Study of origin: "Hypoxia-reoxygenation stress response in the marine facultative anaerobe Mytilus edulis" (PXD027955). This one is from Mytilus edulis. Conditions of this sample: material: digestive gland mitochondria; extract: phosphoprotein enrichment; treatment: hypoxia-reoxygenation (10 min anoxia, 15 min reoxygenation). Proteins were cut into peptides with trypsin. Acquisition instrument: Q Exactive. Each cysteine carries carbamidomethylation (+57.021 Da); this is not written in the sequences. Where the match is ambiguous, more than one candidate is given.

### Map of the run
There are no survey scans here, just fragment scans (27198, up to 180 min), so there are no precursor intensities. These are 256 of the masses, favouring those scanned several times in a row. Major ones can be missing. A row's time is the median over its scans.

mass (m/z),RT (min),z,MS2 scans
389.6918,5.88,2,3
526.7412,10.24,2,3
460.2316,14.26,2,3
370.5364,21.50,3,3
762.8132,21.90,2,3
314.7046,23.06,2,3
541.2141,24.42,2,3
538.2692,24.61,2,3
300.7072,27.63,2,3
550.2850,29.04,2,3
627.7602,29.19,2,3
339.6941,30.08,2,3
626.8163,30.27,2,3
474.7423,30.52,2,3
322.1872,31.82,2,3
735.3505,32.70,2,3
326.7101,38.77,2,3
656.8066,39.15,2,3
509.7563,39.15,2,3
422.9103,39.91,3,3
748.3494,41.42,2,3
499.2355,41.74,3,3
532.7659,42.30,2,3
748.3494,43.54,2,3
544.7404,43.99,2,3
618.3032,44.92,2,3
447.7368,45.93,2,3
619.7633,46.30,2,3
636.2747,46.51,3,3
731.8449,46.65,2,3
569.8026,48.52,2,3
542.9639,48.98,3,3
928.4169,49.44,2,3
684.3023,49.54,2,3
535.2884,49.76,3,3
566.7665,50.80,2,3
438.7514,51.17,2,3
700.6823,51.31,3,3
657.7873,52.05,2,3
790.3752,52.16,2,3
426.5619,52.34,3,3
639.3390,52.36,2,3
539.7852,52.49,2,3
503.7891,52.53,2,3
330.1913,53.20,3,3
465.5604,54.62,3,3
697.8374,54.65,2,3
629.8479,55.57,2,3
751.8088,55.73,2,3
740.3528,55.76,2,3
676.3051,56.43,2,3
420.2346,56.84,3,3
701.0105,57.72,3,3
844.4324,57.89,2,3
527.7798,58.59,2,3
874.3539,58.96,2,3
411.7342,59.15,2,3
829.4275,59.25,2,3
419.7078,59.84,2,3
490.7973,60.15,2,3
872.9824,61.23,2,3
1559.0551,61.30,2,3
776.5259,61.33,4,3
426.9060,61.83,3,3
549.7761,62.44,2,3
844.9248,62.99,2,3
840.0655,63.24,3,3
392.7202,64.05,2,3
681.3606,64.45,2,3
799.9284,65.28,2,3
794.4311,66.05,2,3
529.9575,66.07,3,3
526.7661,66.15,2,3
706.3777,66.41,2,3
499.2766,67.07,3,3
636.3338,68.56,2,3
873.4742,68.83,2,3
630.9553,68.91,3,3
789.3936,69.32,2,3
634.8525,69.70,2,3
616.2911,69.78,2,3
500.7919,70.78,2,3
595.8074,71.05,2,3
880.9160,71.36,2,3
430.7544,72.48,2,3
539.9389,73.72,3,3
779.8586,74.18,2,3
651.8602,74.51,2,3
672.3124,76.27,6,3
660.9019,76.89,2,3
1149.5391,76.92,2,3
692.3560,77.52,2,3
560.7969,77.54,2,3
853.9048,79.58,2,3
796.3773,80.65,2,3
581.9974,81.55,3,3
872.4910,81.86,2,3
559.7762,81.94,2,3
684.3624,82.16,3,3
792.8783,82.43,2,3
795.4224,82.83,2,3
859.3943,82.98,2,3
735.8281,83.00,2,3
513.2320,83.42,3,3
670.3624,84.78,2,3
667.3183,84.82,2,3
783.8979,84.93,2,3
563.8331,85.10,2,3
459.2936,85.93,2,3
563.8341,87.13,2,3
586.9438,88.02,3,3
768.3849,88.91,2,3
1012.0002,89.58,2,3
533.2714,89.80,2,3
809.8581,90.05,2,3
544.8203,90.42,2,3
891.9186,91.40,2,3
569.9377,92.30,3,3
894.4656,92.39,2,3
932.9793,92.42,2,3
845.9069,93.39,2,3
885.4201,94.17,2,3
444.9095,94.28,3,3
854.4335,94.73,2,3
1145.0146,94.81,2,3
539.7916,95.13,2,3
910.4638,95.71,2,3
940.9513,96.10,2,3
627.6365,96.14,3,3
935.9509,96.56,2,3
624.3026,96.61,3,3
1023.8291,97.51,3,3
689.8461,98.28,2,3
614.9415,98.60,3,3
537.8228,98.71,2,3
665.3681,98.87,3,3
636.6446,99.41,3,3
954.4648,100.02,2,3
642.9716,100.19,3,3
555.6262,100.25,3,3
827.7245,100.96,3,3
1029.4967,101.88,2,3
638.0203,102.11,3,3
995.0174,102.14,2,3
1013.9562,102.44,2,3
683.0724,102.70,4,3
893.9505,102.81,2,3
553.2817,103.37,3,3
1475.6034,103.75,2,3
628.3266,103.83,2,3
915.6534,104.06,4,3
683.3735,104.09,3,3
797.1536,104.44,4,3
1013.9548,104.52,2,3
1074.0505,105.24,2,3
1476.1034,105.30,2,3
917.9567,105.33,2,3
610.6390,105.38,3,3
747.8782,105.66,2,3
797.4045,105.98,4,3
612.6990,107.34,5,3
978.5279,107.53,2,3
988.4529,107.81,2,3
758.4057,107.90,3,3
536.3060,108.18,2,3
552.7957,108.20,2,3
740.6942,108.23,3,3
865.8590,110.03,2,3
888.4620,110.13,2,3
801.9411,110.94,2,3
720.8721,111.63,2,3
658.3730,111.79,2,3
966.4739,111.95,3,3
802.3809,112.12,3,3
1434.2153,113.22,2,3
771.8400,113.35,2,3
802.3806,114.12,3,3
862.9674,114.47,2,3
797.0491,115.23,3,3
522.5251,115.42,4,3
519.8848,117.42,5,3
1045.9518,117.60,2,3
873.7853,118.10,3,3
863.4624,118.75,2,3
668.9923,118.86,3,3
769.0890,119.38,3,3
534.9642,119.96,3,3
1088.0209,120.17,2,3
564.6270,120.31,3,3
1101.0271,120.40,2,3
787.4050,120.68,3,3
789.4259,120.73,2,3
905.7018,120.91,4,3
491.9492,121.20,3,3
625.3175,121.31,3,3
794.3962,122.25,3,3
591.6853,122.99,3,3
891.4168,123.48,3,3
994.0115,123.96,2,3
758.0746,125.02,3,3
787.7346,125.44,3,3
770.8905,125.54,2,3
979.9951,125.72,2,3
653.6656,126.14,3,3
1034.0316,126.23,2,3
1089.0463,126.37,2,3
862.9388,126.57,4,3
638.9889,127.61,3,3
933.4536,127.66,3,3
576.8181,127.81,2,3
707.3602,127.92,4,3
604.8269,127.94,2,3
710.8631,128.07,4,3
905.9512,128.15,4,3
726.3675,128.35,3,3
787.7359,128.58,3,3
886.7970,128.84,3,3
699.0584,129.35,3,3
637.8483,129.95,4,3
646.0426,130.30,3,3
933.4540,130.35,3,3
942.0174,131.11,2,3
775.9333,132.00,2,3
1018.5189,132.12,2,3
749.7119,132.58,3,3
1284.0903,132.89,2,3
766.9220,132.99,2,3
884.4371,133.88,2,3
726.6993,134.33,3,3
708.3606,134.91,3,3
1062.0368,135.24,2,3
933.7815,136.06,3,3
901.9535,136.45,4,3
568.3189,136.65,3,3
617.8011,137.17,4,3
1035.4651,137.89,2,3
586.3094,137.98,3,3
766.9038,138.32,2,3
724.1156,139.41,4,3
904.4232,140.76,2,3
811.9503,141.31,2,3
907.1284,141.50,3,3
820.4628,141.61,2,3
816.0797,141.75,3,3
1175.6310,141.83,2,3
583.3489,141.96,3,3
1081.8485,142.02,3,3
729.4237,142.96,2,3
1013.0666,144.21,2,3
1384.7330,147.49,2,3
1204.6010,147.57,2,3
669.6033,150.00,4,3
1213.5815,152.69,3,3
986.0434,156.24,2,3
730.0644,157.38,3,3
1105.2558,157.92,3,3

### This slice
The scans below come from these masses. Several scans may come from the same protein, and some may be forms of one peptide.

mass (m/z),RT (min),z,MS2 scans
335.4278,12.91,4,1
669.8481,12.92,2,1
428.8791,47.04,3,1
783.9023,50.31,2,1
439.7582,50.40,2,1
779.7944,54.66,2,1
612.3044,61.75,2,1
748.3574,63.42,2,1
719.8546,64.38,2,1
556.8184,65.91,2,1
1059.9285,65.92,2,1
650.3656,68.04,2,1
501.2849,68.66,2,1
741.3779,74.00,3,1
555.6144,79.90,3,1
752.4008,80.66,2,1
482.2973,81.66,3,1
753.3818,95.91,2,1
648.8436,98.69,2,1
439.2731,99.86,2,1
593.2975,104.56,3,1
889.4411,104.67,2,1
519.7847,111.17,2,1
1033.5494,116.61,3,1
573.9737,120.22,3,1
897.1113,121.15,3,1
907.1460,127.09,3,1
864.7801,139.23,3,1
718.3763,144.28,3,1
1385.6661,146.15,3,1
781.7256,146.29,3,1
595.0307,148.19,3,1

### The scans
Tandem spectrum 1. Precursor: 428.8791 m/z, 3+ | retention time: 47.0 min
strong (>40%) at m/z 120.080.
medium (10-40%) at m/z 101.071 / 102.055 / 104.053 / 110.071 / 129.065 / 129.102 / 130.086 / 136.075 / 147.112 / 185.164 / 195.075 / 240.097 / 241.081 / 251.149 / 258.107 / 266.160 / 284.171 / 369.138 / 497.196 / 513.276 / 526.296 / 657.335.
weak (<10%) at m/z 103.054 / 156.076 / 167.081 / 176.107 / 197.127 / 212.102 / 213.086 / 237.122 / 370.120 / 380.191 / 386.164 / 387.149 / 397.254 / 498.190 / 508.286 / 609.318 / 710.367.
Annotated peaks: 147.112 is y1 +K, 284.171 is y2 +H, 397.254 is y3 +L, 526.296 is y4 +E, 657.335 is y5 +M, 258.107 is b2 +QE, 387.149 is b3 +E, 129.102 is y1-H2O, 130.086 is y1-NH3, 266.160 is y2-H2O, 508.286 is y4-H2O, 240.097 is b2-H2O, 241.081 is b2-NH3, 369.138 is b3-H2O, 370.120 is b3-NH3, 497.196 is b4-H2O, 101.071 is a1, 251.149 is int(LH), 380.191 is int(ELH), 102.055 is immonium E, 104.053 is immonium M, 110.071 is immonium H
Leading candidate: QEEQIMELHK
Confidence in the match: 0.99
Protein: FERM domain-containing protein 5,FERM domain-containing protein 3 (MEDL_68845, A0A8S3VIJ2)

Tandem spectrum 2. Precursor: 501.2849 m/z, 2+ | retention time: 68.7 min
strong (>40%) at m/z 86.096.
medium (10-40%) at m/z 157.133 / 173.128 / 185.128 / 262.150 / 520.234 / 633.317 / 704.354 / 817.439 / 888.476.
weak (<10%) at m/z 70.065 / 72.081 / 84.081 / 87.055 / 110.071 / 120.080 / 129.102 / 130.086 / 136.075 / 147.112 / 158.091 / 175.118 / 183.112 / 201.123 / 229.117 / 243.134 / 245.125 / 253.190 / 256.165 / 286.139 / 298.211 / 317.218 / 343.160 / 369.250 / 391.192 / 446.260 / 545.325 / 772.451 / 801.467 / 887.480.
Annotated peaks: 175.118 is y1 +R, 262.150 is y2 +S, 391.192 is y3 +E, 520.234 is y4 +E, 633.317 is y5 +L, 704.354 is y6 +A, 817.439 is y7 +L, 888.476 is y8 +A, 185.128 is b2 +LA, 298.211 is b3 +L, 369.250 is b4 +A, 158.091 is y1-NH3, 245.125 is y2-NH3, 157.133 is a2, 243.134 is int(LE), 256.165 is int(ALA), 86.096 is immonium L/I
Leading candidate: LALALEESR
Confidence in the match: 0.99
Protein: EPN (MEDL_1906, A0A8S3PRM5)

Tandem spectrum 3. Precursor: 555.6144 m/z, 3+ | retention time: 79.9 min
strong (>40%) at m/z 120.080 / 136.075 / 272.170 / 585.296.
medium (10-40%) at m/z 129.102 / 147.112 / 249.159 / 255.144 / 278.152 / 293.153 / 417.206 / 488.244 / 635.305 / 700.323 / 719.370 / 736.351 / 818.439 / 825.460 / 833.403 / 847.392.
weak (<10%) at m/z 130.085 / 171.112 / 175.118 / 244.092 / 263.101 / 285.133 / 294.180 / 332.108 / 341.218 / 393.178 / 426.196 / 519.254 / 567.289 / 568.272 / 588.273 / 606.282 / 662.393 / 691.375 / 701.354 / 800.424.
Annotated peaks: 175.118 is y1 +R, 272.170 is y2 +P, 488.244 is y4 +SE, 585.296 is y5 +P, 293.153 is y5^2+, 700.323 is y6 +D, 847.392 is y7 +F, 519.254 is b4, 606.282 is b5 +S, 719.370 is b6 +L, 818.439 is b7 +V, 255.144 is y2-NH3, 567.289 is y5-H2O, 568.272 is y5-NH3, 588.273 is b5-H2O, 701.354 is b6-H2O, 800.424 is b7-H2O, 691.375 is a6, 244.092 is int(NE), 263.101 is int(FD), 120.080 is immonium F
Leading candidate: KFNESLVFDPSEPR
Confidence in the match: 0.99
Protein: PpnK (MEDL_37389, A0A8S3SZP5)

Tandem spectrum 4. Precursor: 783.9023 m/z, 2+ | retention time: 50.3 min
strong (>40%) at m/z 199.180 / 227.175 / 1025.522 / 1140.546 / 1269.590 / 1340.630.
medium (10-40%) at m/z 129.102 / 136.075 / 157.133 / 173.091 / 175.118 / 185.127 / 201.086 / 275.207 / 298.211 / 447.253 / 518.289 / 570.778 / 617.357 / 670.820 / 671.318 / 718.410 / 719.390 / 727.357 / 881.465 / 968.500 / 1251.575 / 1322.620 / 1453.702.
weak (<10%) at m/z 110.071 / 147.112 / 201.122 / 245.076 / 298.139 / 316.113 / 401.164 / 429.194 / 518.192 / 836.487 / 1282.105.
Annotated peaks: 147.112 is y1 +K, 275.207 is y2 +K, 447.253 is y4 +GD, 518.289 is y5 +A, 617.357 is y6 +V, 718.410 is y7 +T, 881.465 is y8 +Y, 968.500 is y9 +S, 1025.522 is y10 +G, 1140.546 is y11 +D, 570.778 is y11^2+, 1269.590 is y12 +E, 1340.630 is y13 +A, 670.820 is y13^2+, 1453.702 is y14 +L, 727.357 is y14^2+, 227.175 is b2 +IL, 298.211 is b3 +A, 129.102 is y1-H2O, 1251.575 is y12-H2O, 1322.620 is y13-H2O, 199.180 is a2, 157.133 is int(LA-CO), 173.091 is int(AE-CO), 185.127 is int(LA), 201.086 is int(AE), 201.122 is int(TV), 245.076 is int(ED), 316.113 is int(AED), 429.194 is int(LAED), 136.075 is immonium Y, 671.318 is y13^2+ isotope
Leading candidate: ILAEDGSYTVAGDKK
Confidence in the match: 0.99
Protein: Uncharacterized protein (MEDL_39, A0A8S3PP26)

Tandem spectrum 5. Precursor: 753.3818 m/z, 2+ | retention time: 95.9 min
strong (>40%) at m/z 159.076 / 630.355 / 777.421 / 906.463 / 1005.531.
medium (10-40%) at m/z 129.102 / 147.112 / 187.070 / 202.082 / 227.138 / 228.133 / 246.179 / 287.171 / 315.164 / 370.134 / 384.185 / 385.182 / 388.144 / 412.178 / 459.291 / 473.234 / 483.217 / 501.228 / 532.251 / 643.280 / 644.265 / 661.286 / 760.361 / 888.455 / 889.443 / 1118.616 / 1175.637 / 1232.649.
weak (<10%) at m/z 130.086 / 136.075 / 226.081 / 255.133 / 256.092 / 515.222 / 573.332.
Annotated peaks: 147.112 is y1 +K, 246.179 is y2 +V, 459.291 is y4 +NV, 573.332 is y5 +N, 630.355 is y6 +G, 777.421 is y7 +F, 906.463 is y8 +E, 1005.531 is y9 +V, 1118.616 is y10 +L, 1175.637 is y11 +G, 1232.649 is y12 +G, 187.070 is b2 +DA, 388.144 is b5 +SGG, 501.228 is b6 +L, 129.102 is y1-H2O, 130.086 is y1-NH3, 888.455 is y8-H2O, 889.443 is y8-NH3, 256.092 is b3-H2O, 370.134 is b5-H2O, 483.217 is b6-H2O, 159.076 is a2, 473.234 is a6, 202.082 is int(SGG), 228.133 is int(GGL), 315.164 is int(SGGL), 385.182 is int(GNNV)
Leading candidate: DASGGLVEFGNNVVK
Confidence in the match: 0.99
Protein: Uncharacterized protein (MEDL_39, A0A8S3PP26)

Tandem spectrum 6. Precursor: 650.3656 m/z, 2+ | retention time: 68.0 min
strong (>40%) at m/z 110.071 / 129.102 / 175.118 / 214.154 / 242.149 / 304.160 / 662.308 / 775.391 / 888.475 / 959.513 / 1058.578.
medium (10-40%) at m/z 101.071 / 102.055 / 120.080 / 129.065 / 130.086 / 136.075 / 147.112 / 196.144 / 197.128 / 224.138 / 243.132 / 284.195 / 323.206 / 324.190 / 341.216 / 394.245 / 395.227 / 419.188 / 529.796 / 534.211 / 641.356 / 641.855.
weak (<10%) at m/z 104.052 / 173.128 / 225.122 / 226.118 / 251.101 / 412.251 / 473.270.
Annotated peaks: 175.118 is y1 +R, 304.160 is y2 +E, 419.188 is y3 +D, 534.211 is y4 +D, 662.308 is y5 +K, 775.391 is y6 +L, 888.475 is y7 +L, 959.513 is y8 +A, 1058.578 is y9 +V, 529.796 is y9^2+, 242.149 is b2 +QL, 341.216 is b3 +V, 412.251 is b4 +A, 224.138 is b2-H2O, 225.122 is b2-NH3, 323.206 is b3-H2O, 324.190 is b3-NH3, 394.245 is b4-H2O, 395.227 is b4-NH3, 101.071 is a1, 214.154 is a2, 641.356 is p-H2O^2+, 641.855 is p-NH3^2+, 284.195 is int(LVA), 102.055 is immonium E
Leading candidate: QLVALLKDDER
Confidence in the match: 0.99
Protein: EPN (MEDL_1906, A0A8S3PRM5)

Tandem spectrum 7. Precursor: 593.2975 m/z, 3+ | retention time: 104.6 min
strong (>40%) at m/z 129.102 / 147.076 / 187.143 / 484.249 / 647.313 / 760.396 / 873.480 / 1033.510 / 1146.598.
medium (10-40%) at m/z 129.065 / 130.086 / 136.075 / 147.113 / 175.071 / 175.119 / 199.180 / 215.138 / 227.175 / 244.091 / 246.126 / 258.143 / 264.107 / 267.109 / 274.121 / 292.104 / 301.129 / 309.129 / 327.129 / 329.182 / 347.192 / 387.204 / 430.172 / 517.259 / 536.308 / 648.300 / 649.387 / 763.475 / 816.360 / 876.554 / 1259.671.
Annotated peaks: 147.113 is y1 +K, 347.192 is y3 +EA, 484.249 is y4 +H, 647.313 is y5 +Y, 760.396 is y6 +L, 873.480 is y7 +L, 1033.510 is y8 +C, 517.259 is y8^2+, 1146.598 is y9 +L, 1259.671 is y10 +I, 175.071 is b2 +SS, 129.102 is y1-H2O, 130.086 is y1-NH3, 329.182 is y3-H2O, 147.076 is a2, 187.143 is int(TI-CO), 199.180 is int(IL-CO), 215.138 is int(TI), 227.175 is int(IL), 244.091 is int(NE), 246.126 is int(LC-CO), 267.109 is int(HE), 274.121 is int(LC), 301.129 is int(YH), 387.204 is int(ILC), 430.172 is int(YHE), 136.075 is immonium Y
Leading candidate: SSNETILCLLYHEAK
Confidence in the match: 0.99
Protein: ABCG8 (MEDL_32609, A0A8S3SLC7)

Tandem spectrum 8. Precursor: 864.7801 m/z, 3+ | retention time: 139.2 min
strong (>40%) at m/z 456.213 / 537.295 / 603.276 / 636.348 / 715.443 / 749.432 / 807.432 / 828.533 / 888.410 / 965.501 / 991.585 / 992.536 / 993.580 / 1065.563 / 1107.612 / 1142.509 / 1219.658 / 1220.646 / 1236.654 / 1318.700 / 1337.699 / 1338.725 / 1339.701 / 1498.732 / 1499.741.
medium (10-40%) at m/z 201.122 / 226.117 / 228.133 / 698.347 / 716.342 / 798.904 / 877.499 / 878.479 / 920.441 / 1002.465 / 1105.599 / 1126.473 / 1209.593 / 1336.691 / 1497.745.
Annotated peaks: 537.295 is y5, 636.348 is y6 +V, 749.432 is y7 +L, 877.499 is y8 +Q, 992.536 is y9 +D, 1105.599 is y10 +L, 1219.658 is y11 +N, 1318.700 is y12 +V, 456.213 is b4, 603.276 is b5 +F, 888.410 is b8 +LGD, 1002.465 is b9 +N, 1236.654 is y23-H2O^2+, 698.347 is b6-H2O, 1142.509 is b11-H2O
Leading candidate: TPQEFLGDNASLVNLDQLVTTSTK with an M+1 precursor
Confidence in the match: 0.99
Protein: EPN (MEDL_1906, A0A8S3PRM5)

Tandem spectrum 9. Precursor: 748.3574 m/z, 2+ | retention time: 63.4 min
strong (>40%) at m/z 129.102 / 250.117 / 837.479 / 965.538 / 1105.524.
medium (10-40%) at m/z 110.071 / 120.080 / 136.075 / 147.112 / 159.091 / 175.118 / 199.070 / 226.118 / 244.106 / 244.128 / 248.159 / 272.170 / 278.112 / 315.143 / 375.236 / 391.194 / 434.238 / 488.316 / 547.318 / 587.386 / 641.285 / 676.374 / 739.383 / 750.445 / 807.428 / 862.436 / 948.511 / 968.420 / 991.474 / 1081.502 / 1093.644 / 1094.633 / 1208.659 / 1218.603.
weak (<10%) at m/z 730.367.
Annotated peaks: 175.118 is y1 +R, 272.170 is y2 +P, 676.374 is y5 +FEK, 862.436 is y7 +AD, 991.474 is y8 +E, 1105.524 is y9 +N, 1218.603 is y10 +I, 278.112 is b2 +NY, 391.194 is b3 +I, 250.117 is a2, 120.080 is immonium F, 136.075 is immonium Y
Leading candidate: NYINEADFEKPR
Confidence in the match: 0.90
Protein: Aes (MEDL_4518, A0A8S3Q3V0)
Apparently also in the isolation window: ESADKQSYVLSIR [z=2] - 375.236 is y3, 488.316 is y4, 587.386 is y5, 750.445 is y6, 837.479 is y7, 965.538 is y8, 1208.659 is y10

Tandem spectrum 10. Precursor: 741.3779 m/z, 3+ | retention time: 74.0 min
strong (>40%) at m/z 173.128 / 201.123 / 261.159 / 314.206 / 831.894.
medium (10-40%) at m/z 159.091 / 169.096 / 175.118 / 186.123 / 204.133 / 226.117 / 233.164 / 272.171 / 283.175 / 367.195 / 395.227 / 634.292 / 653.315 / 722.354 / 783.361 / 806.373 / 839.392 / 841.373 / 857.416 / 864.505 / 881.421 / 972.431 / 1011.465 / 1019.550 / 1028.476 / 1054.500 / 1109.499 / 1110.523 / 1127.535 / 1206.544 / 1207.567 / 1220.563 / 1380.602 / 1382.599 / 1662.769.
Annotated peaks: -
Leading candidate: not identified

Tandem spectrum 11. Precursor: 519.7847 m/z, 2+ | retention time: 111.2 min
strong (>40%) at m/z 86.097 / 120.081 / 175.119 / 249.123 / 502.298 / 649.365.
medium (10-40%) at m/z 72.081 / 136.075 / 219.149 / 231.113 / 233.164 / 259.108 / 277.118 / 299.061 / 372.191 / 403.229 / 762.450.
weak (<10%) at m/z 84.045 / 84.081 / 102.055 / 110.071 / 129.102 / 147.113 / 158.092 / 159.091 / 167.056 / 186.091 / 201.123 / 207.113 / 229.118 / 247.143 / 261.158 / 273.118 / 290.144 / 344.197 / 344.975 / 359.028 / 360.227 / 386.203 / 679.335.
Annotated peaks: 175.119 is y1 +R, 290.144 is y2 +D, 403.229 is y3 +I, 502.298 is y4 +V, 649.365 is y5 +F, 762.450 is y6 +I, 277.118 is b2 +EF, 158.092 is y1-NH3, 273.118 is y2-NH3, 386.203 is y3-NH3, 259.108 is b2-H2O, 372.191 is b3-H2O, 102.055 is a1, 249.123 is a2, 201.123 is int(ID-CO), 219.149 is int(FV-CO), 229.118 is int(ID), 233.164 is int(FI-CO), 247.143 is int(FV), 261.158 is int(FI), 360.227 is int(IFV), 72.081 is immonium V, 84.045 is immonium E-H2O, 86.097 is immonium L/I, 120.081 is immonium F
Leading candidate: EFIFVIDR
Confidence in the match: 0.99
Protein: von Willebrand factor A domain-containing protein 5A (MEDL_3871, A0A8S3PY41)

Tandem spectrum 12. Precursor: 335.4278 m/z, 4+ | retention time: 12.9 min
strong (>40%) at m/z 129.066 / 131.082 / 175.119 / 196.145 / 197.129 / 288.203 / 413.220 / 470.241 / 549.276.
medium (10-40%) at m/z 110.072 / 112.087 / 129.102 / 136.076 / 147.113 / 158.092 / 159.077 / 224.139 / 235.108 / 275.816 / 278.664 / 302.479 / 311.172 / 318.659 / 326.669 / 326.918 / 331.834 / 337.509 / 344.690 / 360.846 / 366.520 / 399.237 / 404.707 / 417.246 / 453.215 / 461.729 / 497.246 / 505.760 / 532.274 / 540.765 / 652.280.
Annotated peaks: 175.119 is y1 +R, 288.203 is y2 +I, 417.246 is y3 +E, 532.274 is y4 +D, 344.690 is y5^2+ +R, 413.220 is y6^2+ +H, 275.816 is y6^3+, 470.241 is y7^2+ +N, 505.760 is y8^2+ +A, 337.509 is y8^3+, 549.276 is y9^2+ +S, 366.520 is y9^3+, 461.729 is b8^2+, 158.092 is y1-NH3, 399.237 is y3-H2O, 404.707 is y6-NH3^2+, 497.246 is y8-NH3^2+, 540.765 is y9-NH3^2+, 224.139 is b2-H2O, 311.172 is b3-H2O, 453.215 is b8-NH3^2+, 131.082 is int(SA-CO), 159.077 is int(SA), 110.072 is immonium H, 112.087 is immonium R-NH3
Leading candidate: QISANHRDEIR
Confidence in the match: 0.99
Protein: ABCG8 (MEDL_32609, A0A8S3SLC7)

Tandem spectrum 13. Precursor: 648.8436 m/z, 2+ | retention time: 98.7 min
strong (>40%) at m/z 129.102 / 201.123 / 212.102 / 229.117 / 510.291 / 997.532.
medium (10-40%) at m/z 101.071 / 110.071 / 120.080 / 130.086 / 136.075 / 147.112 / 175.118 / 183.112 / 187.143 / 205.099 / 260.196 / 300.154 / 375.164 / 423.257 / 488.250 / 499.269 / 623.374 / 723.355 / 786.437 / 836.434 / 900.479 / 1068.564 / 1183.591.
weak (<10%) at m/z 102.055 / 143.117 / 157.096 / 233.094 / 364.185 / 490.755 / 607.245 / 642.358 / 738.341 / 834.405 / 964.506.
Annotated peaks: 147.112 is y1 +K, 260.196 is y2 +L, 423.257 is y3 +Y, 510.291 is y4 +S, 623.374 is y5 +I, 786.437 is y6 +Y, 900.479 is y7 +N, 997.532 is y8 +P, 499.269 is y8^2+, 1068.564 is y9 +A, 1183.591 is y10 +D, 229.117 is b2 +ID, 300.154 is b3 +A, 129.102 is y1-H2O, 130.086 is y1-NH3, 490.755 is y8-NH3^2+, 201.123 is a2, 212.102 is int(PN), 364.185 is int(YIS), 375.164 is int(PNY), 488.250 is int(PNYI), 738.341 is int(PNYISY), 136.075 is immonium Y
Leading candidate: IDAPNYISYLK
Confidence in the match: 0.99
Protein: Uncharacterized protein (MEDL_39, A0A8S3PP26)

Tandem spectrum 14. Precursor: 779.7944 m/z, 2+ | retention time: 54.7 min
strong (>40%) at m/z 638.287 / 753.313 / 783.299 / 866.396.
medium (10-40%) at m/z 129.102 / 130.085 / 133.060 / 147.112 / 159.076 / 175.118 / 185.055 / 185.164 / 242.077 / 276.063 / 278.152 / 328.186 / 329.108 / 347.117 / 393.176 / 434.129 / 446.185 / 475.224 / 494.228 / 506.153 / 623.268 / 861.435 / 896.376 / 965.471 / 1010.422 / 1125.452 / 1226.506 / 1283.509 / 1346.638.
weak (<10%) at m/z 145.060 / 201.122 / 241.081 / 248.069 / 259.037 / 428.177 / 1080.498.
Annotated peaks: 147.112 is y1 +K, 278.152 is y2 +M, 393.176 is y3 +D, 494.228 is y4 +T, 623.268 is y5 +E, 783.299 is y6 +C, 896.376 is y7 +I, 1010.422 is y8 +N, 1125.452 is y9 +D, 1226.506 is y10 +T, 1283.509 is y11 +G, 276.063 is b2 +DC, 434.129 is b4 +GT, 129.102 is y1-H2O, 130.085 is y1-NH3, 248.069 is a2, 506.153 is int(CETD)
Leading candidate: DCGTDNICETDMK
Confidence in the match: 0.99
Protein: Uncharacterized protein (MEDL_39, A0A8S3PP26)

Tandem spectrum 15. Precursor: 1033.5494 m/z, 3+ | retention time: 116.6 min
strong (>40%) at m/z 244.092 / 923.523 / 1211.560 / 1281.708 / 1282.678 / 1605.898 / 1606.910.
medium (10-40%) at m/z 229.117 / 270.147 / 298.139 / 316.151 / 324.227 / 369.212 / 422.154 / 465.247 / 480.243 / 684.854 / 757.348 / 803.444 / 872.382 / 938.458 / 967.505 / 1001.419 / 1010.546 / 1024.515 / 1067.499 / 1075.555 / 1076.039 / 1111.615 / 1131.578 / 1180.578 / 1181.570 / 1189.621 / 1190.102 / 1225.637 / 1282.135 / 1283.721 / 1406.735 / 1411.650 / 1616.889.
Annotated peaks: 923.523 is y9, 1010.546 is y10 +S, 1111.615 is y11 +T, 1281.708 is y13 +GL, 1605.898 is y16 +PNI, 803.444 is y16^2+, 229.117 is b2 +VE, 316.151 is b3 +S, 967.505 is y19-H2O^2+, 1189.621 is y24-NH3^2+, 1282.678 is y26-NH3^2+, 298.139 is b3-H2O, 1606.910 is y16 isotope
Leading candidate: VESLSVSSIATASMQPNIGLTSPLSHSALAK with an M+2 precursor
Confidence in the match: 0.60
Protein: Uncharacterized protein (MEDL_39, A0A8S3PP26), if the peptide is right

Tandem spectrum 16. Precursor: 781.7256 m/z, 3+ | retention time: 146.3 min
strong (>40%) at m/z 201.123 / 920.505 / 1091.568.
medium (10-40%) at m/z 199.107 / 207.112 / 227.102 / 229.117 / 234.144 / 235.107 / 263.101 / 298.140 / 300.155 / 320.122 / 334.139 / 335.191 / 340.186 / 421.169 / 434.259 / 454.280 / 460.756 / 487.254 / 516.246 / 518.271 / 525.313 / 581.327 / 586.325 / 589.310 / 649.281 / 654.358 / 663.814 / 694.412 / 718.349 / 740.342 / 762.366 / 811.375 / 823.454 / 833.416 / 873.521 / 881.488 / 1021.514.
Annotated peaks: 234.144 is y2 +SK, 335.191 is y3 +T, 434.259 is y4 +V, 581.327 is y5 +F, 694.412 is y6 +L, 823.454 is y7 +E, 920.505 is y8 +P, 460.756 is y8^2+, 1091.568 is y10 +GN, 229.117 is b2 +VE, 649.281 is b6, 762.366 is b7 +I, 298.140 is b3-H2O, 516.246 is b5-H2O, 201.123 is a2, 199.107 is int(PE-CO), 207.112 is int(SF-CO), 227.102 is int(PE), 235.107 is int(SF), 263.101 is int(FD), 300.155 is int(ADI), 320.122 is int(FDG), 334.139 is int(FAD), 340.186 is int(PEL), 421.169 is int(SFAD), 487.254 is int(PELF), 586.325 is int(PELFV)
Leading candidate: VESFADIAFDGVGNPELFVTSK with an M+1 precursor
Confidence in the match: 0.99
Protein: Uncharacterized protein (MEDL_39, A0A8S3PP26)

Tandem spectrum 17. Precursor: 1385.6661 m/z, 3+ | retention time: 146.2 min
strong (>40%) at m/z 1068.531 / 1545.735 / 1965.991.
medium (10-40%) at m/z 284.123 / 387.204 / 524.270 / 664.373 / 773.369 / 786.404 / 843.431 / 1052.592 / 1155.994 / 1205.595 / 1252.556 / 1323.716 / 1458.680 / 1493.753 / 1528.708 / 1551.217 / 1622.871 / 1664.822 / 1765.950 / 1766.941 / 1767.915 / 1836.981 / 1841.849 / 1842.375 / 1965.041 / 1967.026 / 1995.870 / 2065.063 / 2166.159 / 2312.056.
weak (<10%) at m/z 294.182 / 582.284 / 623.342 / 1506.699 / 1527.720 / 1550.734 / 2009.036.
Annotated peaks: 294.182 is y2 +FK, 524.270 is y4 +TE, 623.342 is y5 +V, 786.404 is y6 +Y, 843.431 is y7 +G, 1068.531 is y9 +PQ, 1205.595 is y10 +H, 1545.735 is y13 +PQD, 773.369 is y13^2+, 1995.870 is y17, 1155.994 is y20^2+ +SEV, 387.204 is b3 +LLC, 1527.720 is y13-H2O, 1528.708 is y13-NH3, 284.123 is int(PAD), 582.284 is int(PADANL)
Leading candidate: LLCSPADANLLATYIVQSEVGDYDPQDHPQGYVTEFK with an M+1 precursor
Confidence in the match: 0.65
Other contenders: LLCSPADANLLATYIVQ[Deamidated]SEVGDYDPQDHPQGYVTEFK, probability 0.20
Protein: FERM domain-containing protein 5,FERM domain-containing protein 3 (MEDL_68845, A0A8S3VIJ2)

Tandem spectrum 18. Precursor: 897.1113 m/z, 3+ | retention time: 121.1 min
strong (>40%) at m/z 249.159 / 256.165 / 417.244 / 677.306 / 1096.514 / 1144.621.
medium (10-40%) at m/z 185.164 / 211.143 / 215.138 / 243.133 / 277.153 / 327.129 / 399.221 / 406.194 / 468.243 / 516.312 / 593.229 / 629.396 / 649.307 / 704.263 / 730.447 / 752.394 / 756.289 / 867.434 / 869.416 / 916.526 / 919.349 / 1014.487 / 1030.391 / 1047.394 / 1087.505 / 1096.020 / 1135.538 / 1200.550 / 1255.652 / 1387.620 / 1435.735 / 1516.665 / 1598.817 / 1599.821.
Annotated peaks: 417.244 is y5, 516.312 is y6 +V, 629.396 is y7 +L, 730.447 is y8 +T, 916.526 is y9 +W, 1144.621 is y11 +PM, 1435.735 is y13 +YQ, 1598.817 is y14 +Y, 1096.020 is y19^2+, 256.165 is b3 +VGV, 1255.652 is y12-NH3, 1087.505 is y19-NH3^2+, 327.129 is int(PND), 399.221 is int(GVIE), 593.229 is int(PNDEH), 756.289 is int(PNDEHY), 1096.514 is y19^2+ isotope, 1599.821 is y14 isotope
Leading candidate: VGVIEPNDEHYYQPMWTLVGGGVK with an M+1 precursor
Confidence in the match: 0.85
Other contenders: VGVIEPN[Deamidated]DEHYYQPMWTLVGGGVK, probability 0.05
Protein: SQOR (MEDL_47645, A0A8S3TYS5)

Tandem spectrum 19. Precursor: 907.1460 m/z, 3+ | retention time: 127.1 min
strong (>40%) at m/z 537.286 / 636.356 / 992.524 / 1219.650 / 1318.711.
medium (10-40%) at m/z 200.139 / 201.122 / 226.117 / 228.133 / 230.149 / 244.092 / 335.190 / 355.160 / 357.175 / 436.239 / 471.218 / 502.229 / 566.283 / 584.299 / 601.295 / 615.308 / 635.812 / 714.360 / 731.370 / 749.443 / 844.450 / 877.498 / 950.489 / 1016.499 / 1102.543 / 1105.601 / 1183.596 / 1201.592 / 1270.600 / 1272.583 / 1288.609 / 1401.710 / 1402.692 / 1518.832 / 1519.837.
Annotated peaks: 335.190 is y3 +STK, 436.239 is y4 +T, 537.286 is y5 +T, 636.356 is y6 +V, 749.443 is y7 +L, 877.498 is y8 +Q, 992.524 is y9 +D, 1105.601 is y10 +L, 1219.650 is y11 +N, 1318.711 is y12 +V, 1518.832 is y14 +SL, 230.149 is b2 +KT, 228.133 is b4^2+ +PQ, 584.299 is b5 +E, 731.370 is b6 +F, 844.450 is b7 +L, 1016.499 is b9 +GD, 1201.592 is b11 +NA, 601.295 is b11^2+, 1288.609 is b12 +S, 1401.710 is b13 +L, 566.283 is b5-H2O, 1270.600 is b12-H2O, 635.812 is b12-H2O^2+, 201.122 is int(SL), 226.117 is int(PQ), 244.092 is int(DQ), 355.160 is int(PQE), 357.175 is int(LDQ), 471.218 is int(NLDQ), 502.229 is int(PQEF), 615.308 is int(PQEFL), 1519.837 is y14 isotope
Leading candidate: KTPQEFLGDNASLVNLDQLVTTSTK
Confidence in the match: 0.99
Protein: EPN (MEDL_1906, A0A8S3PRM5)

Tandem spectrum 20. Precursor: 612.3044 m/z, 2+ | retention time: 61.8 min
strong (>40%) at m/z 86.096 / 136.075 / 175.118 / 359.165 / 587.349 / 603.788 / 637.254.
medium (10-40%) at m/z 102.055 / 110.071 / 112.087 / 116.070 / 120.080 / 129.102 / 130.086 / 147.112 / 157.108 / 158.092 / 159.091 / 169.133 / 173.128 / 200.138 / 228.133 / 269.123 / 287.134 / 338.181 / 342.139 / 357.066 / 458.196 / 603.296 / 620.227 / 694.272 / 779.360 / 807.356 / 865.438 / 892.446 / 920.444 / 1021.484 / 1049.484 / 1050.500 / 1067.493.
Annotated peaks: 175.118 is y1 +R, 587.349 is y5, 865.438 is y7 +YD, 1067.493 is y9 +SD, 359.165 is b3 +RSD, 637.254 is b5 +YD, 694.272 is b6 +G, 807.356 is b7 +L, 920.444 is b8 +L, 1049.484 is b9 +E, 157.108 is y1-H2O, 158.092 is y1-NH3, 287.134 is y2-NH3, 342.139 is b3-NH3, 620.227 is b5-NH3, 779.360 is a7, 892.446 is a8, 1021.484 is a9, 603.296 is p-H2O^2+, 603.788 is p-NH3^2+, 86.096 is immonium L/I, 102.055 is immonium E, 112.087 is immonium R-NH3, 136.075 is immonium Y
Leading candidate: RSDYDGLLER
Confidence in the match: 0.99
Protein: PpnK (MEDL_37389, A0A8S3SZP5)

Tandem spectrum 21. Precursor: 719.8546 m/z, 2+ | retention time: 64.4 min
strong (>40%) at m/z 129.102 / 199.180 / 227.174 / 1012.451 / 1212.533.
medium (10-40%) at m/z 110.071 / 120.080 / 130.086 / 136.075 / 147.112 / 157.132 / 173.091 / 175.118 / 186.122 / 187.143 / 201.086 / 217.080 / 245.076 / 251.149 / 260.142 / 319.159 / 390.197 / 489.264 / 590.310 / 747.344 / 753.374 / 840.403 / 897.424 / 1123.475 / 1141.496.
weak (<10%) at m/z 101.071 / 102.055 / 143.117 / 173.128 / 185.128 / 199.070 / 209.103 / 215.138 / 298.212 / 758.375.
Against scan 4, the neutral mass is about 128.10 Da lighter. Recurring here: that scan's b2, b3 and y1. Shifted by that mass: scan 4's y4 to 319.159 (y3 here), y5 to 390.197 (y4 here), y6 to 489.264 (y5 here), y7 to 590.310 (y6 here), y8 to 753.374 (y7 here).
Annotated peaks: 147.112 is y1 +K, 319.159 is y3 +GD, 390.197 is y4 +A, 489.264 is y5 +V, 590.310 is y6 +T, 753.374 is y7 +Y, 840.403 is y8 +S, 897.424 is y9 +G, 1012.451 is y10 +D, 1141.496 is y11 +E, 1212.533 is y12 +A, 227.174 is b2 +IL, 298.212 is b3 +A, 129.102 is y1-H2O, 130.086 is y1-NH3, 1123.475 is y11-H2O, 199.180 is a2, 157.132 is int(LA-CO), 173.091 is int(AE-CO), 185.128 is int(LA), 201.086 is int(AE), 217.080 is int(ED-CO), 245.076 is int(ED), 102.055 is immonium E, 136.075 is immonium Y
Leading candidate: ILAEDGSYTVAGDK
Confidence in the match: 0.99
Protein: Uncharacterized protein (MEDL_39, A0A8S3PP26)

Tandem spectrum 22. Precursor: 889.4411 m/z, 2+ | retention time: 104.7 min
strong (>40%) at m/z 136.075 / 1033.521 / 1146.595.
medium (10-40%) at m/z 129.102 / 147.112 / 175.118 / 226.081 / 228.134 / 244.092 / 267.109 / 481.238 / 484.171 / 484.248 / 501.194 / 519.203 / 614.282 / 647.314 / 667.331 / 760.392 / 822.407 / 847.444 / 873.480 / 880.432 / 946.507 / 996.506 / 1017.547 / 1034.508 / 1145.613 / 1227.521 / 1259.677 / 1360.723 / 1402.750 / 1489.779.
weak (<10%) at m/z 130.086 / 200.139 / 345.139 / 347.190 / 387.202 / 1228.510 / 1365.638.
Same neutral mass as scan 7, at another charge and at about the same time. The peaks in common include that scan's y3, y4, y5, y6, y7, y8, y9 and y10.
Annotated peaks: 147.112 is y1 +K, 347.190 is y3 +EA, 484.248 is y4 +H, 647.314 is y5 +Y, 760.392 is y6 +L, 873.480 is y7 +L, 1033.521 is y8 +C, 1146.595 is y9 +L, 1259.677 is y10 +I, 1360.723 is y11 +T, 1489.779 is y12 +E, 519.203 is b5, 129.102 is y1-H2O, 130.086 is y1-NH3, 200.139 is y2-H2O, 501.194 is b5-H2O, 614.282 is b6-H2O, 880.432 is p-H2O^2+, 226.081 is int(NE-H2O), 244.092 is int(NE), 267.109 is int(HE), 345.139 is int(NET), 387.202 is int(ILC), 136.075 is immonium Y
Leading candidate: SSNETILCLLYHEAK
Confidence in the match: 0.99
Protein: ABCG8 (MEDL_32609, A0A8S3SLC7)

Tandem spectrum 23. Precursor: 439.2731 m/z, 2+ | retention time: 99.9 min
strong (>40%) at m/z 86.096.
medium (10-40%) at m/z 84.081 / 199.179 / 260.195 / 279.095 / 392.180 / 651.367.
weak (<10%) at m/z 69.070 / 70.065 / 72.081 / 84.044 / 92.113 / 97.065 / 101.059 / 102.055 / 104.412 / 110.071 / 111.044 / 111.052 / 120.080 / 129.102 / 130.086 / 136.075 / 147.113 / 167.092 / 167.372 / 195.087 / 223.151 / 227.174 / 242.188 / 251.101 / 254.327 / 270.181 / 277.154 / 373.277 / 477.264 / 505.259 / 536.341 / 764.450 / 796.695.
Annotated peaks: 147.113 is y1 +K, 260.195 is y2 +I, 373.277 is y3 +I, 536.341 is y4 +Y, 651.367 is y5 +D, 764.450 is y6 +L, 227.174 is b2 +LL, 505.259 is b4 +DY, 129.102 is y1-H2O, 130.086 is y1-NH3, 199.179 is a2, 477.264 is a4, 251.101 is int(DY-CO), 277.154 is int(YI), 279.095 is int(DY), 392.180 is int(LDY), 84.081 is immonium K-NH3, 86.096 is immonium L/I, 136.075 is immonium Y
Leading candidate: LLDYIIK
Confidence in the match: 0.50
Other contenders: LIDYILK, probability 0.50
Protein: EPN (MEDL_1906, A0A8S3PRM5)

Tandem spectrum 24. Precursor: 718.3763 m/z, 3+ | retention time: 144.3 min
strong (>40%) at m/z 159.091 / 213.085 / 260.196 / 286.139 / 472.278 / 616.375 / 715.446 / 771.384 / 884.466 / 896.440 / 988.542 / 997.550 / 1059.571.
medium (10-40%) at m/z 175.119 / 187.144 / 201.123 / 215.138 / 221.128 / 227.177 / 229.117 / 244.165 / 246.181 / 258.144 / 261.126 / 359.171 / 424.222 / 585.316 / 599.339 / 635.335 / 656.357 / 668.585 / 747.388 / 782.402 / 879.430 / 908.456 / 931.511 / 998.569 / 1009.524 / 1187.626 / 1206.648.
Annotated peaks: 260.196 is y2 +LK, 472.278 is y4 +PD, 635.335 is y5 +Y, 782.402 is y6 +F, 896.440 is y7 +N, 1009.524 is y8 +L, 286.139 is b3 +DGL, 656.357 is b6 +LKE, 771.384 is b7 +D, 884.466 is b8 +L, 997.550 is b9 +L, 258.144 is a3, 201.123 is int(DL-CO), 213.085 is int(PD), 229.117 is int(DL), 261.126 is int(LM[Oxidation])
Leading candidate: DGLLKEDLLM[Oxidation]LNFYPDLK
Confidence in the match: 0.99
Protein: von Willebrand factor A domain-containing protein 5A (MEDL_3871, A0A8S3PY41)

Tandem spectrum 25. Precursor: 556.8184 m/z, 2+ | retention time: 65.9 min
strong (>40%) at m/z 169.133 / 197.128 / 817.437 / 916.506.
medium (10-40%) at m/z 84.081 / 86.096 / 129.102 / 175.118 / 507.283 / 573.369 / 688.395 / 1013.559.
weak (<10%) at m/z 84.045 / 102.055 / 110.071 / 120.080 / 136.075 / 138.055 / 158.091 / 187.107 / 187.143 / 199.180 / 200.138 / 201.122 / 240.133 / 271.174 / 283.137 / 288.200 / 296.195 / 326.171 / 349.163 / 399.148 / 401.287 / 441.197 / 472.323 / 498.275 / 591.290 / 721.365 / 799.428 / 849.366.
Annotated peaks: 175.118 is y1 +R, 288.200 is y2 +I, 401.287 is y3 +L, 472.323 is y4 +A, 573.369 is y5 +T, 688.395 is y6 +D, 817.437 is y7 +E, 916.506 is y8 +V, 1013.559 is y9 +P, 507.283 is y9^2+, 197.128 is b2 +VP, 296.195 is b3 +V, 158.091 is y1-NH3, 271.174 is y2-NH3, 799.428 is y7-H2O, 498.275 is y9-H2O^2+, 169.133 is a2, 326.171 is int(PVE), 441.197 is int(PVED), 84.045 is immonium E-H2O, 86.096 is immonium L/I, 102.055 is immonium E
Leading candidate: VPVEDTALIR
Confidence in the match: 0.99
Protein: PpnK (MEDL_37389, A0A8S3SZP5)

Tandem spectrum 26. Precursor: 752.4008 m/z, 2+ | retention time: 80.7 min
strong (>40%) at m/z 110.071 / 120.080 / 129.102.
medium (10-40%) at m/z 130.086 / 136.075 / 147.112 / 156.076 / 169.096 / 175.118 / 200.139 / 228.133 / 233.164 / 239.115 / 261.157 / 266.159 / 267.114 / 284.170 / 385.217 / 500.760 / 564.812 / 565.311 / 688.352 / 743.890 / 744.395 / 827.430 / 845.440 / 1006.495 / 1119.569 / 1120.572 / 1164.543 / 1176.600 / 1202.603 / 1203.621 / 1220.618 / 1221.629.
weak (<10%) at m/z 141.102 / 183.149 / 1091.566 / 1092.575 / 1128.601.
Annotated peaks: 147.112 is y1 +K, 284.170 is y2 +H, 385.217 is y3 +T, 1128.601 is y9, 564.812 is y9^2+, 261.157 is b2 +FI, 1006.495 is b8, 1119.569 is b9 +I, 1220.618 is b10 +T, 129.102 is y1-H2O, 130.086 is y1-NH3, 266.159 is y2-H2O, 1202.603 is b10-H2O, 1203.621 is b10-NH3, 233.164 is a2, 743.890 is p-NH3^2+, 239.115 is int(TH), 744.395 is int(PVRDYI), 110.071 is immonium H, 120.080 is immonium F, 136.075 is immonium Y, 565.311 is y9^2+ isotope, 1120.572 is b9 isotope, 1221.629 is b10 isotope
Leading candidate: FIDPVRDYITHK
Confidence in the match: 0.99
Protein: FERM domain-containing protein 5,FERM domain-containing protein 3 (MEDL_68845, A0A8S3VIJ2)

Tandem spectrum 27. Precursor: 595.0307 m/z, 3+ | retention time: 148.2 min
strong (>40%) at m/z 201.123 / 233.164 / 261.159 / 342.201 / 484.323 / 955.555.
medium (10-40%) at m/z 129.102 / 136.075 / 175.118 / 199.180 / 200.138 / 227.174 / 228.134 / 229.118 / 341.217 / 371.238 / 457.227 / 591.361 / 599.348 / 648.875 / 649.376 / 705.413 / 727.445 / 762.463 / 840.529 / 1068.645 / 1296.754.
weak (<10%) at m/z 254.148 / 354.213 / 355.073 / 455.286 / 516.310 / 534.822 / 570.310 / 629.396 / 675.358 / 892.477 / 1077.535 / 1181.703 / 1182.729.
Annotated peaks: 175.118 is y1 +R, 371.238 is y3 +PV, 484.323 is y4 +I, 599.348 is y5 +D, 727.445 is y6 +K, 840.529 is y7 +I, 955.555 is y8 +D, 1068.645 is y9 +I, 534.822 is y9^2+, 591.361 is y10^2+ +L, 1296.754 is y11 +D, 648.875 is y11^2+, 705.413 is y12^2+ +I, 261.159 is b2 +LF, 354.213 is y3-NH3, 233.164 is a2, 199.180 is int(II-CO), 201.123 is int(ID-CO), 227.174 is int(II), 229.118 is int(ID), 342.201 is int(IID), 455.286 is int(IIDL), 457.227 is int(DLID), 649.376 is y11^2+ isotope
Leading candidate: LFIIDLIDIKDIPVR
Confidence in the match: 0.99
Protein: ALOX5 (MEDL_18743, A0A8S3RGS5)

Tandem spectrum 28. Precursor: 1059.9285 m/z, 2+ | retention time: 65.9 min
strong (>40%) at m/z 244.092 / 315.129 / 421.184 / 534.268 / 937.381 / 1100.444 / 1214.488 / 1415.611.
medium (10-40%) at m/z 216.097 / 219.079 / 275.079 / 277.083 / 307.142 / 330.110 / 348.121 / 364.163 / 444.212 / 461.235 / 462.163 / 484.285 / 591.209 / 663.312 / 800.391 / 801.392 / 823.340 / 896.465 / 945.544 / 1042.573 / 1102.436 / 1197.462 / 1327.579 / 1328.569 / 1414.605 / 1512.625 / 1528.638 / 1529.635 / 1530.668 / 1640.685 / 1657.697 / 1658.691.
Annotated peaks: 307.142 is y2 +CK, 364.163 is y3 +G, 421.184 is y4 +G, 534.268 is y5 +L, 663.312 is y6 +E, 823.340 is y7 +C, 937.381 is y8 +N, 1100.444 is y9 +Y, 1214.488 is y10 +N, 1327.579 is y11 +L, 1414.605 is y12 +S, 1528.638 is y13 +N, 1657.697 is y14 +E, 244.092 is b2 +NE, 315.129 is b3 +A, 462.163 is b4 +M[Oxidation], 591.209 is b5 +E, 1197.462 is y10-NH3, 216.097 is a2, 219.079 is int(AM[Oxidation]), 275.079 is int(NC), 277.083 is int(M[Oxidation]E), 330.110 is int(EAM[Oxidation]-H2O), 348.121 is int(EAM[Oxidation]), 1415.611 is y12 isotope, 1529.635 is y13 isotope, 1658.691 is y14 isotope
Leading candidate: NEAM[Oxidation]ENSLNYNCELGGCK
Confidence in the match: 0.99
Protein: Uncharacterized protein (MEDL_39, A0A8S3PP26)

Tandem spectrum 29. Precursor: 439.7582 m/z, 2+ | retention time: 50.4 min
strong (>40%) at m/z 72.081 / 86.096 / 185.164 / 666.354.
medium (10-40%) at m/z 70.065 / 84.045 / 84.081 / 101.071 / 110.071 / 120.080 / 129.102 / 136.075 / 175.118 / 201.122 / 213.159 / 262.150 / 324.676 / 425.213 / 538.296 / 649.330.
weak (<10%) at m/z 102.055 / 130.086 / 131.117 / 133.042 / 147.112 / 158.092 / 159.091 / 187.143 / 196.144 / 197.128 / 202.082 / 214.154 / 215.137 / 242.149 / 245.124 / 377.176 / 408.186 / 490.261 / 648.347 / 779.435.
Annotated peaks: 175.118 is y1 +R, 262.150 is y2 +S, 425.213 is y3 +Y, 538.296 is y4 +I, 666.354 is y5 +Q, 779.435 is y6 +L, 213.159 is b2 +VL, 158.092 is y1-NH3, 245.124 is y2-NH3, 408.186 is y3-NH3, 648.347 is y5-H2O, 649.330 is y5-NH3, 324.676 is y5-H2O^2+, 185.164 is a2, 214.154 is int(LQ-CO), 242.149 is int(LQ), 72.081 is immonium V, 84.045 is immonium Q-NH3, 86.096 is immonium L/I, 101.071 is immonium Q, 136.075 is immonium Y
Leading candidate: VLQIYSR
Confidence in the match: 0.99
Protein: ABCG8 (MEDL_32609, A0A8S3SLC7)

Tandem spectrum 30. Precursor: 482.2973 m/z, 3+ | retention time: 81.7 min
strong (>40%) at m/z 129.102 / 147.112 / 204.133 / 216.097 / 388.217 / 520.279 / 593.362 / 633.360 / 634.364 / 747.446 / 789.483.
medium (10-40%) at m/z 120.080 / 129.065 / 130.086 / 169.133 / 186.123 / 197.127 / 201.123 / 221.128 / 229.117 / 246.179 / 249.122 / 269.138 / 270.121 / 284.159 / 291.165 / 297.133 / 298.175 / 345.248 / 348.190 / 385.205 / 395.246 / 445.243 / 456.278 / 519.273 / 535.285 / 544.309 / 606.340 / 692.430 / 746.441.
Annotated peaks: 147.112 is y1 +K, 246.179 is y2 +V, 345.248 is y3 +V, 593.362 is y5 +TF, 692.430 is y6 +V, 789.483 is y7 +P, 395.246 is y7^2+, 456.278 is b4, 129.102 is y1-H2O, 130.086 is y1-NH3, 298.175 is int(VTP), 348.190 is int(VTF), 445.243 is int(PVTF), 544.309 is int(PVTFV), 120.080 is immonium F
Leading candidate: VKDIVTPVTFVVK
Confidence in the match: 0.99
Protein: Uncharacterized protein (MEDL_39, A0A8S3PP26)

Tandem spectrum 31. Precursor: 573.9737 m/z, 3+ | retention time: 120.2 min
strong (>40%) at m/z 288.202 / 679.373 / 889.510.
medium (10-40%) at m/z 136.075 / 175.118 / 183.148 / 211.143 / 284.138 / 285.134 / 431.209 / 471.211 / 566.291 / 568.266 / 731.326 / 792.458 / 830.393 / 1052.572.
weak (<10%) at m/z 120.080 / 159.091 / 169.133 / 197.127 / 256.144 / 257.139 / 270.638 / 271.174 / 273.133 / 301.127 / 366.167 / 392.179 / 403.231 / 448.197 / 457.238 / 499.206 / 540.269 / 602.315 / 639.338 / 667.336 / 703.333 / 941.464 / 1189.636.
Annotated peaks: -
Leading candidate: no peptide assigned

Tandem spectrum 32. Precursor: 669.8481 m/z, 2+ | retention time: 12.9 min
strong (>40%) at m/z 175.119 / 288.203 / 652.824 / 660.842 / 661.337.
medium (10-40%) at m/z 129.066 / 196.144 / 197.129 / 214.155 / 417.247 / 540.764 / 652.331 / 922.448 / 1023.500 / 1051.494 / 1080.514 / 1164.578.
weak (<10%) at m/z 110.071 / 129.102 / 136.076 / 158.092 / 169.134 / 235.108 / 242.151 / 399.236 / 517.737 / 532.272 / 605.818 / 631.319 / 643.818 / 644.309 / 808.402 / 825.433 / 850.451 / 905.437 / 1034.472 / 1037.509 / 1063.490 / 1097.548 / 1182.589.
Same neutral mass as scan 12, at another charge and at about the same time. Recurring here: that scan's y1, y2, y3 and y4.
Annotated peaks: 175.119 is y1 +R, 288.203 is y2 +I, 417.247 is y3 +E, 532.272 is y4 +D, 825.433 is y6 +HR, 1097.548 is y9 +SAN, 605.818 is y10^2+ +I, 242.151 is b2 +QI, 922.448 is b8, 1051.494 is b9 +E, 1164.578 is b10 +I, 158.092 is y1-NH3, 399.236 is y3-H2O, 808.402 is y6-NH3, 1080.514 is y9-NH3, 540.764 is y9-NH3^2+, 1034.472 is b9-NH3, 517.737 is b9-NH3^2+, 214.155 is a2, 1023.500 is a9, 660.842 is p-H2O^2+, 661.337 is p-NH3^2+, 110.071 is immonium H
Leading candidate: QISANHRDEIR
Confidence in the match: 0.99
Protein: ABCG8 (MEDL_32609, A0A8S3SLC7)

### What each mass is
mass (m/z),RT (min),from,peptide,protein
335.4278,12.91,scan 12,QISANHRDEIR,ABCG8 (A0A8S3SLC7)
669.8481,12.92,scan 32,QISANHRDEIR,ABCG8 (A0A8S3SLC7)
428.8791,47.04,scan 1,QEEQIMELHK,"FERM domain-containing protein 5,FERM domain-containing protein 3 (A0A8S3VIJ2)"
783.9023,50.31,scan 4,ILAEDGSYTVAGDKK,Uncharacterized protein (A0A8S3PP26)
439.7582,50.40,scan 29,VLQIYSR,ABCG8 (A0A8S3SLC7)
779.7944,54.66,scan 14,DCGTDNICETDMK,Uncharacterized protein (A0A8S3PP26)
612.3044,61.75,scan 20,RSDYDGLLER,PpnK (A0A8S3SZP5)
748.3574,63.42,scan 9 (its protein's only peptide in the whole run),NYINEADFEKPR,Aes (A0A8S3Q3V0) (rests on one peptide)
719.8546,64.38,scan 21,ILAEDGSYTVAGDK,Uncharacterized protein (A0A8S3PP26)
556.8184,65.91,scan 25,VPVEDTALIR,PpnK (A0A8S3SZP5)
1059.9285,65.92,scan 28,NEAM[Oxidation]ENSLNYNCELGGCK,Uncharacterized protein (A0A8S3PP26)
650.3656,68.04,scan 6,QLVALLKDDER,EPN (A0A8S3PRM5)
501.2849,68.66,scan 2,LALALEESR,EPN (A0A8S3PRM5)
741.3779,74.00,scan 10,unknown,-
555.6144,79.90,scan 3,KFNESLVFDPSEPR,PpnK (A0A8S3SZP5)
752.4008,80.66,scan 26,FIDPVRDYITHK,"FERM domain-containing protein 5,FERM domain-containing protein 3 (A0A8S3VIJ2)"
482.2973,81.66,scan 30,VKDIVTPVTFVVK,Uncharacterized protein (A0A8S3PP26)
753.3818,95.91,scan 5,DASGGLVEFGNNVVK,Uncharacterized protein (A0A8S3PP26)
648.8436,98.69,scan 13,IDAPNYISYLK,Uncharacterized protein (A0A8S3PP26)
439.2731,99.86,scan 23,LLDYIIK (I or L uncertain),EPN (A0A8S3PRM5)
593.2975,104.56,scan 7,SSNETILCLLYHEAK,ABCG8 (A0A8S3SLC7)
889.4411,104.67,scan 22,SSNETILCLLYHEAK,ABCG8 (A0A8S3SLC7)
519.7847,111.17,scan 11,EFIFVIDR,von Willebrand factor A domain-containing protein 5A (A0A8S3PY41)
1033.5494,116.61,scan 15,VESLSVSSIATASMQPNIGLTSPLSHSALAK with an M+2 precursor (uncertain),"Uncharacterized protein (A0A8S3PP26), if the peptide is right"
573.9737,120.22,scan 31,unknown,-
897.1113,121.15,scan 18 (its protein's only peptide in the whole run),VGVIEPNDEHYYQPMWTLVGGGVK with an M+1 precursor,SQOR (A0A8S3TYS5) (rests on one peptide)
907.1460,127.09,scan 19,KTPQEFLGDNASLVNLDQLVTTSTK,EPN (A0A8S3PRM5)
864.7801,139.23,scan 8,TPQEFLGDNASLVNLDQLVTTSTK with an M+1 precursor,EPN (A0A8S3PRM5)
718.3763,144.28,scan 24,DGLLKEDLLM[Oxidation]LNFYPDLK,von Willebrand factor A domain-containing protein 5A (A0A8S3PY41)
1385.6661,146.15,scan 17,LLCSPADANLLATYIVQSEVGDYDPQDHPQGYVTEFK with an M+1 precursor (uncertain),"FERM domain-containing protein 5,FERM domain-containing protein 3 (A0A8S3VIJ2)"
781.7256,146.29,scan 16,VESFADIAFDGVGNPELFVTSK with an M+1 precursor,Uncharacterized protein (A0A8S3PP26)
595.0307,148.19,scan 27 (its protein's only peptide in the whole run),LFIIDLIDIKDIPVR,ALOX5 (A0A8S3RGS5) (rests on one peptide)

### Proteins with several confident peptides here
- Scans 1, 17 and 26: 3 peptides of FERM domain-containing protein 5,FERM domain-containing protein 3 (MEDL_68845, A0A8S3VIJ2). These scans cover residues 386-422, 431-440 and 900-911 of its 919 residues.
- Scans 2, 6, 8, 19 and 23: 5 peptides of EPN (MEDL_1906, A0A8S3PRM5). These scans cover residues 78-84, 126-136, 252-260 and 452-476 of its 542 residues.
- Scans 3, 20 and 25: 3 peptides of PpnK (MEDL_37389, A0A8S3SZP5). These scans cover residues 75-84, 323-332 and 337-350 of its 419 residues.
- Scans 4, 5, 13, 14, 16, 21, 28 and 30: 8 peptides of Uncharacterized protein (MEDL_39, A0A8S3PP26). These scans cover residues 40-54, 362-376, 399-411, 456-468, 511-521, 605-626 and 716-733 of its 898 residues. Scan 15 may belong here too.
- Scans 7, 12, 22, 29 and 32: 3 peptides of ABCG8 (MEDL_32609, A0A8S3SLC7). These scans cover residues 783-797, 877-887 and 997-1003 of its 1398 residues.
- Scans 11 and 24: 2 peptides of von Willebrand factor A domain-containing protein 5A (MEDL_3871, A0A8S3PY41). These scans cover residues 255-272 and 283-290 of its 836 residues.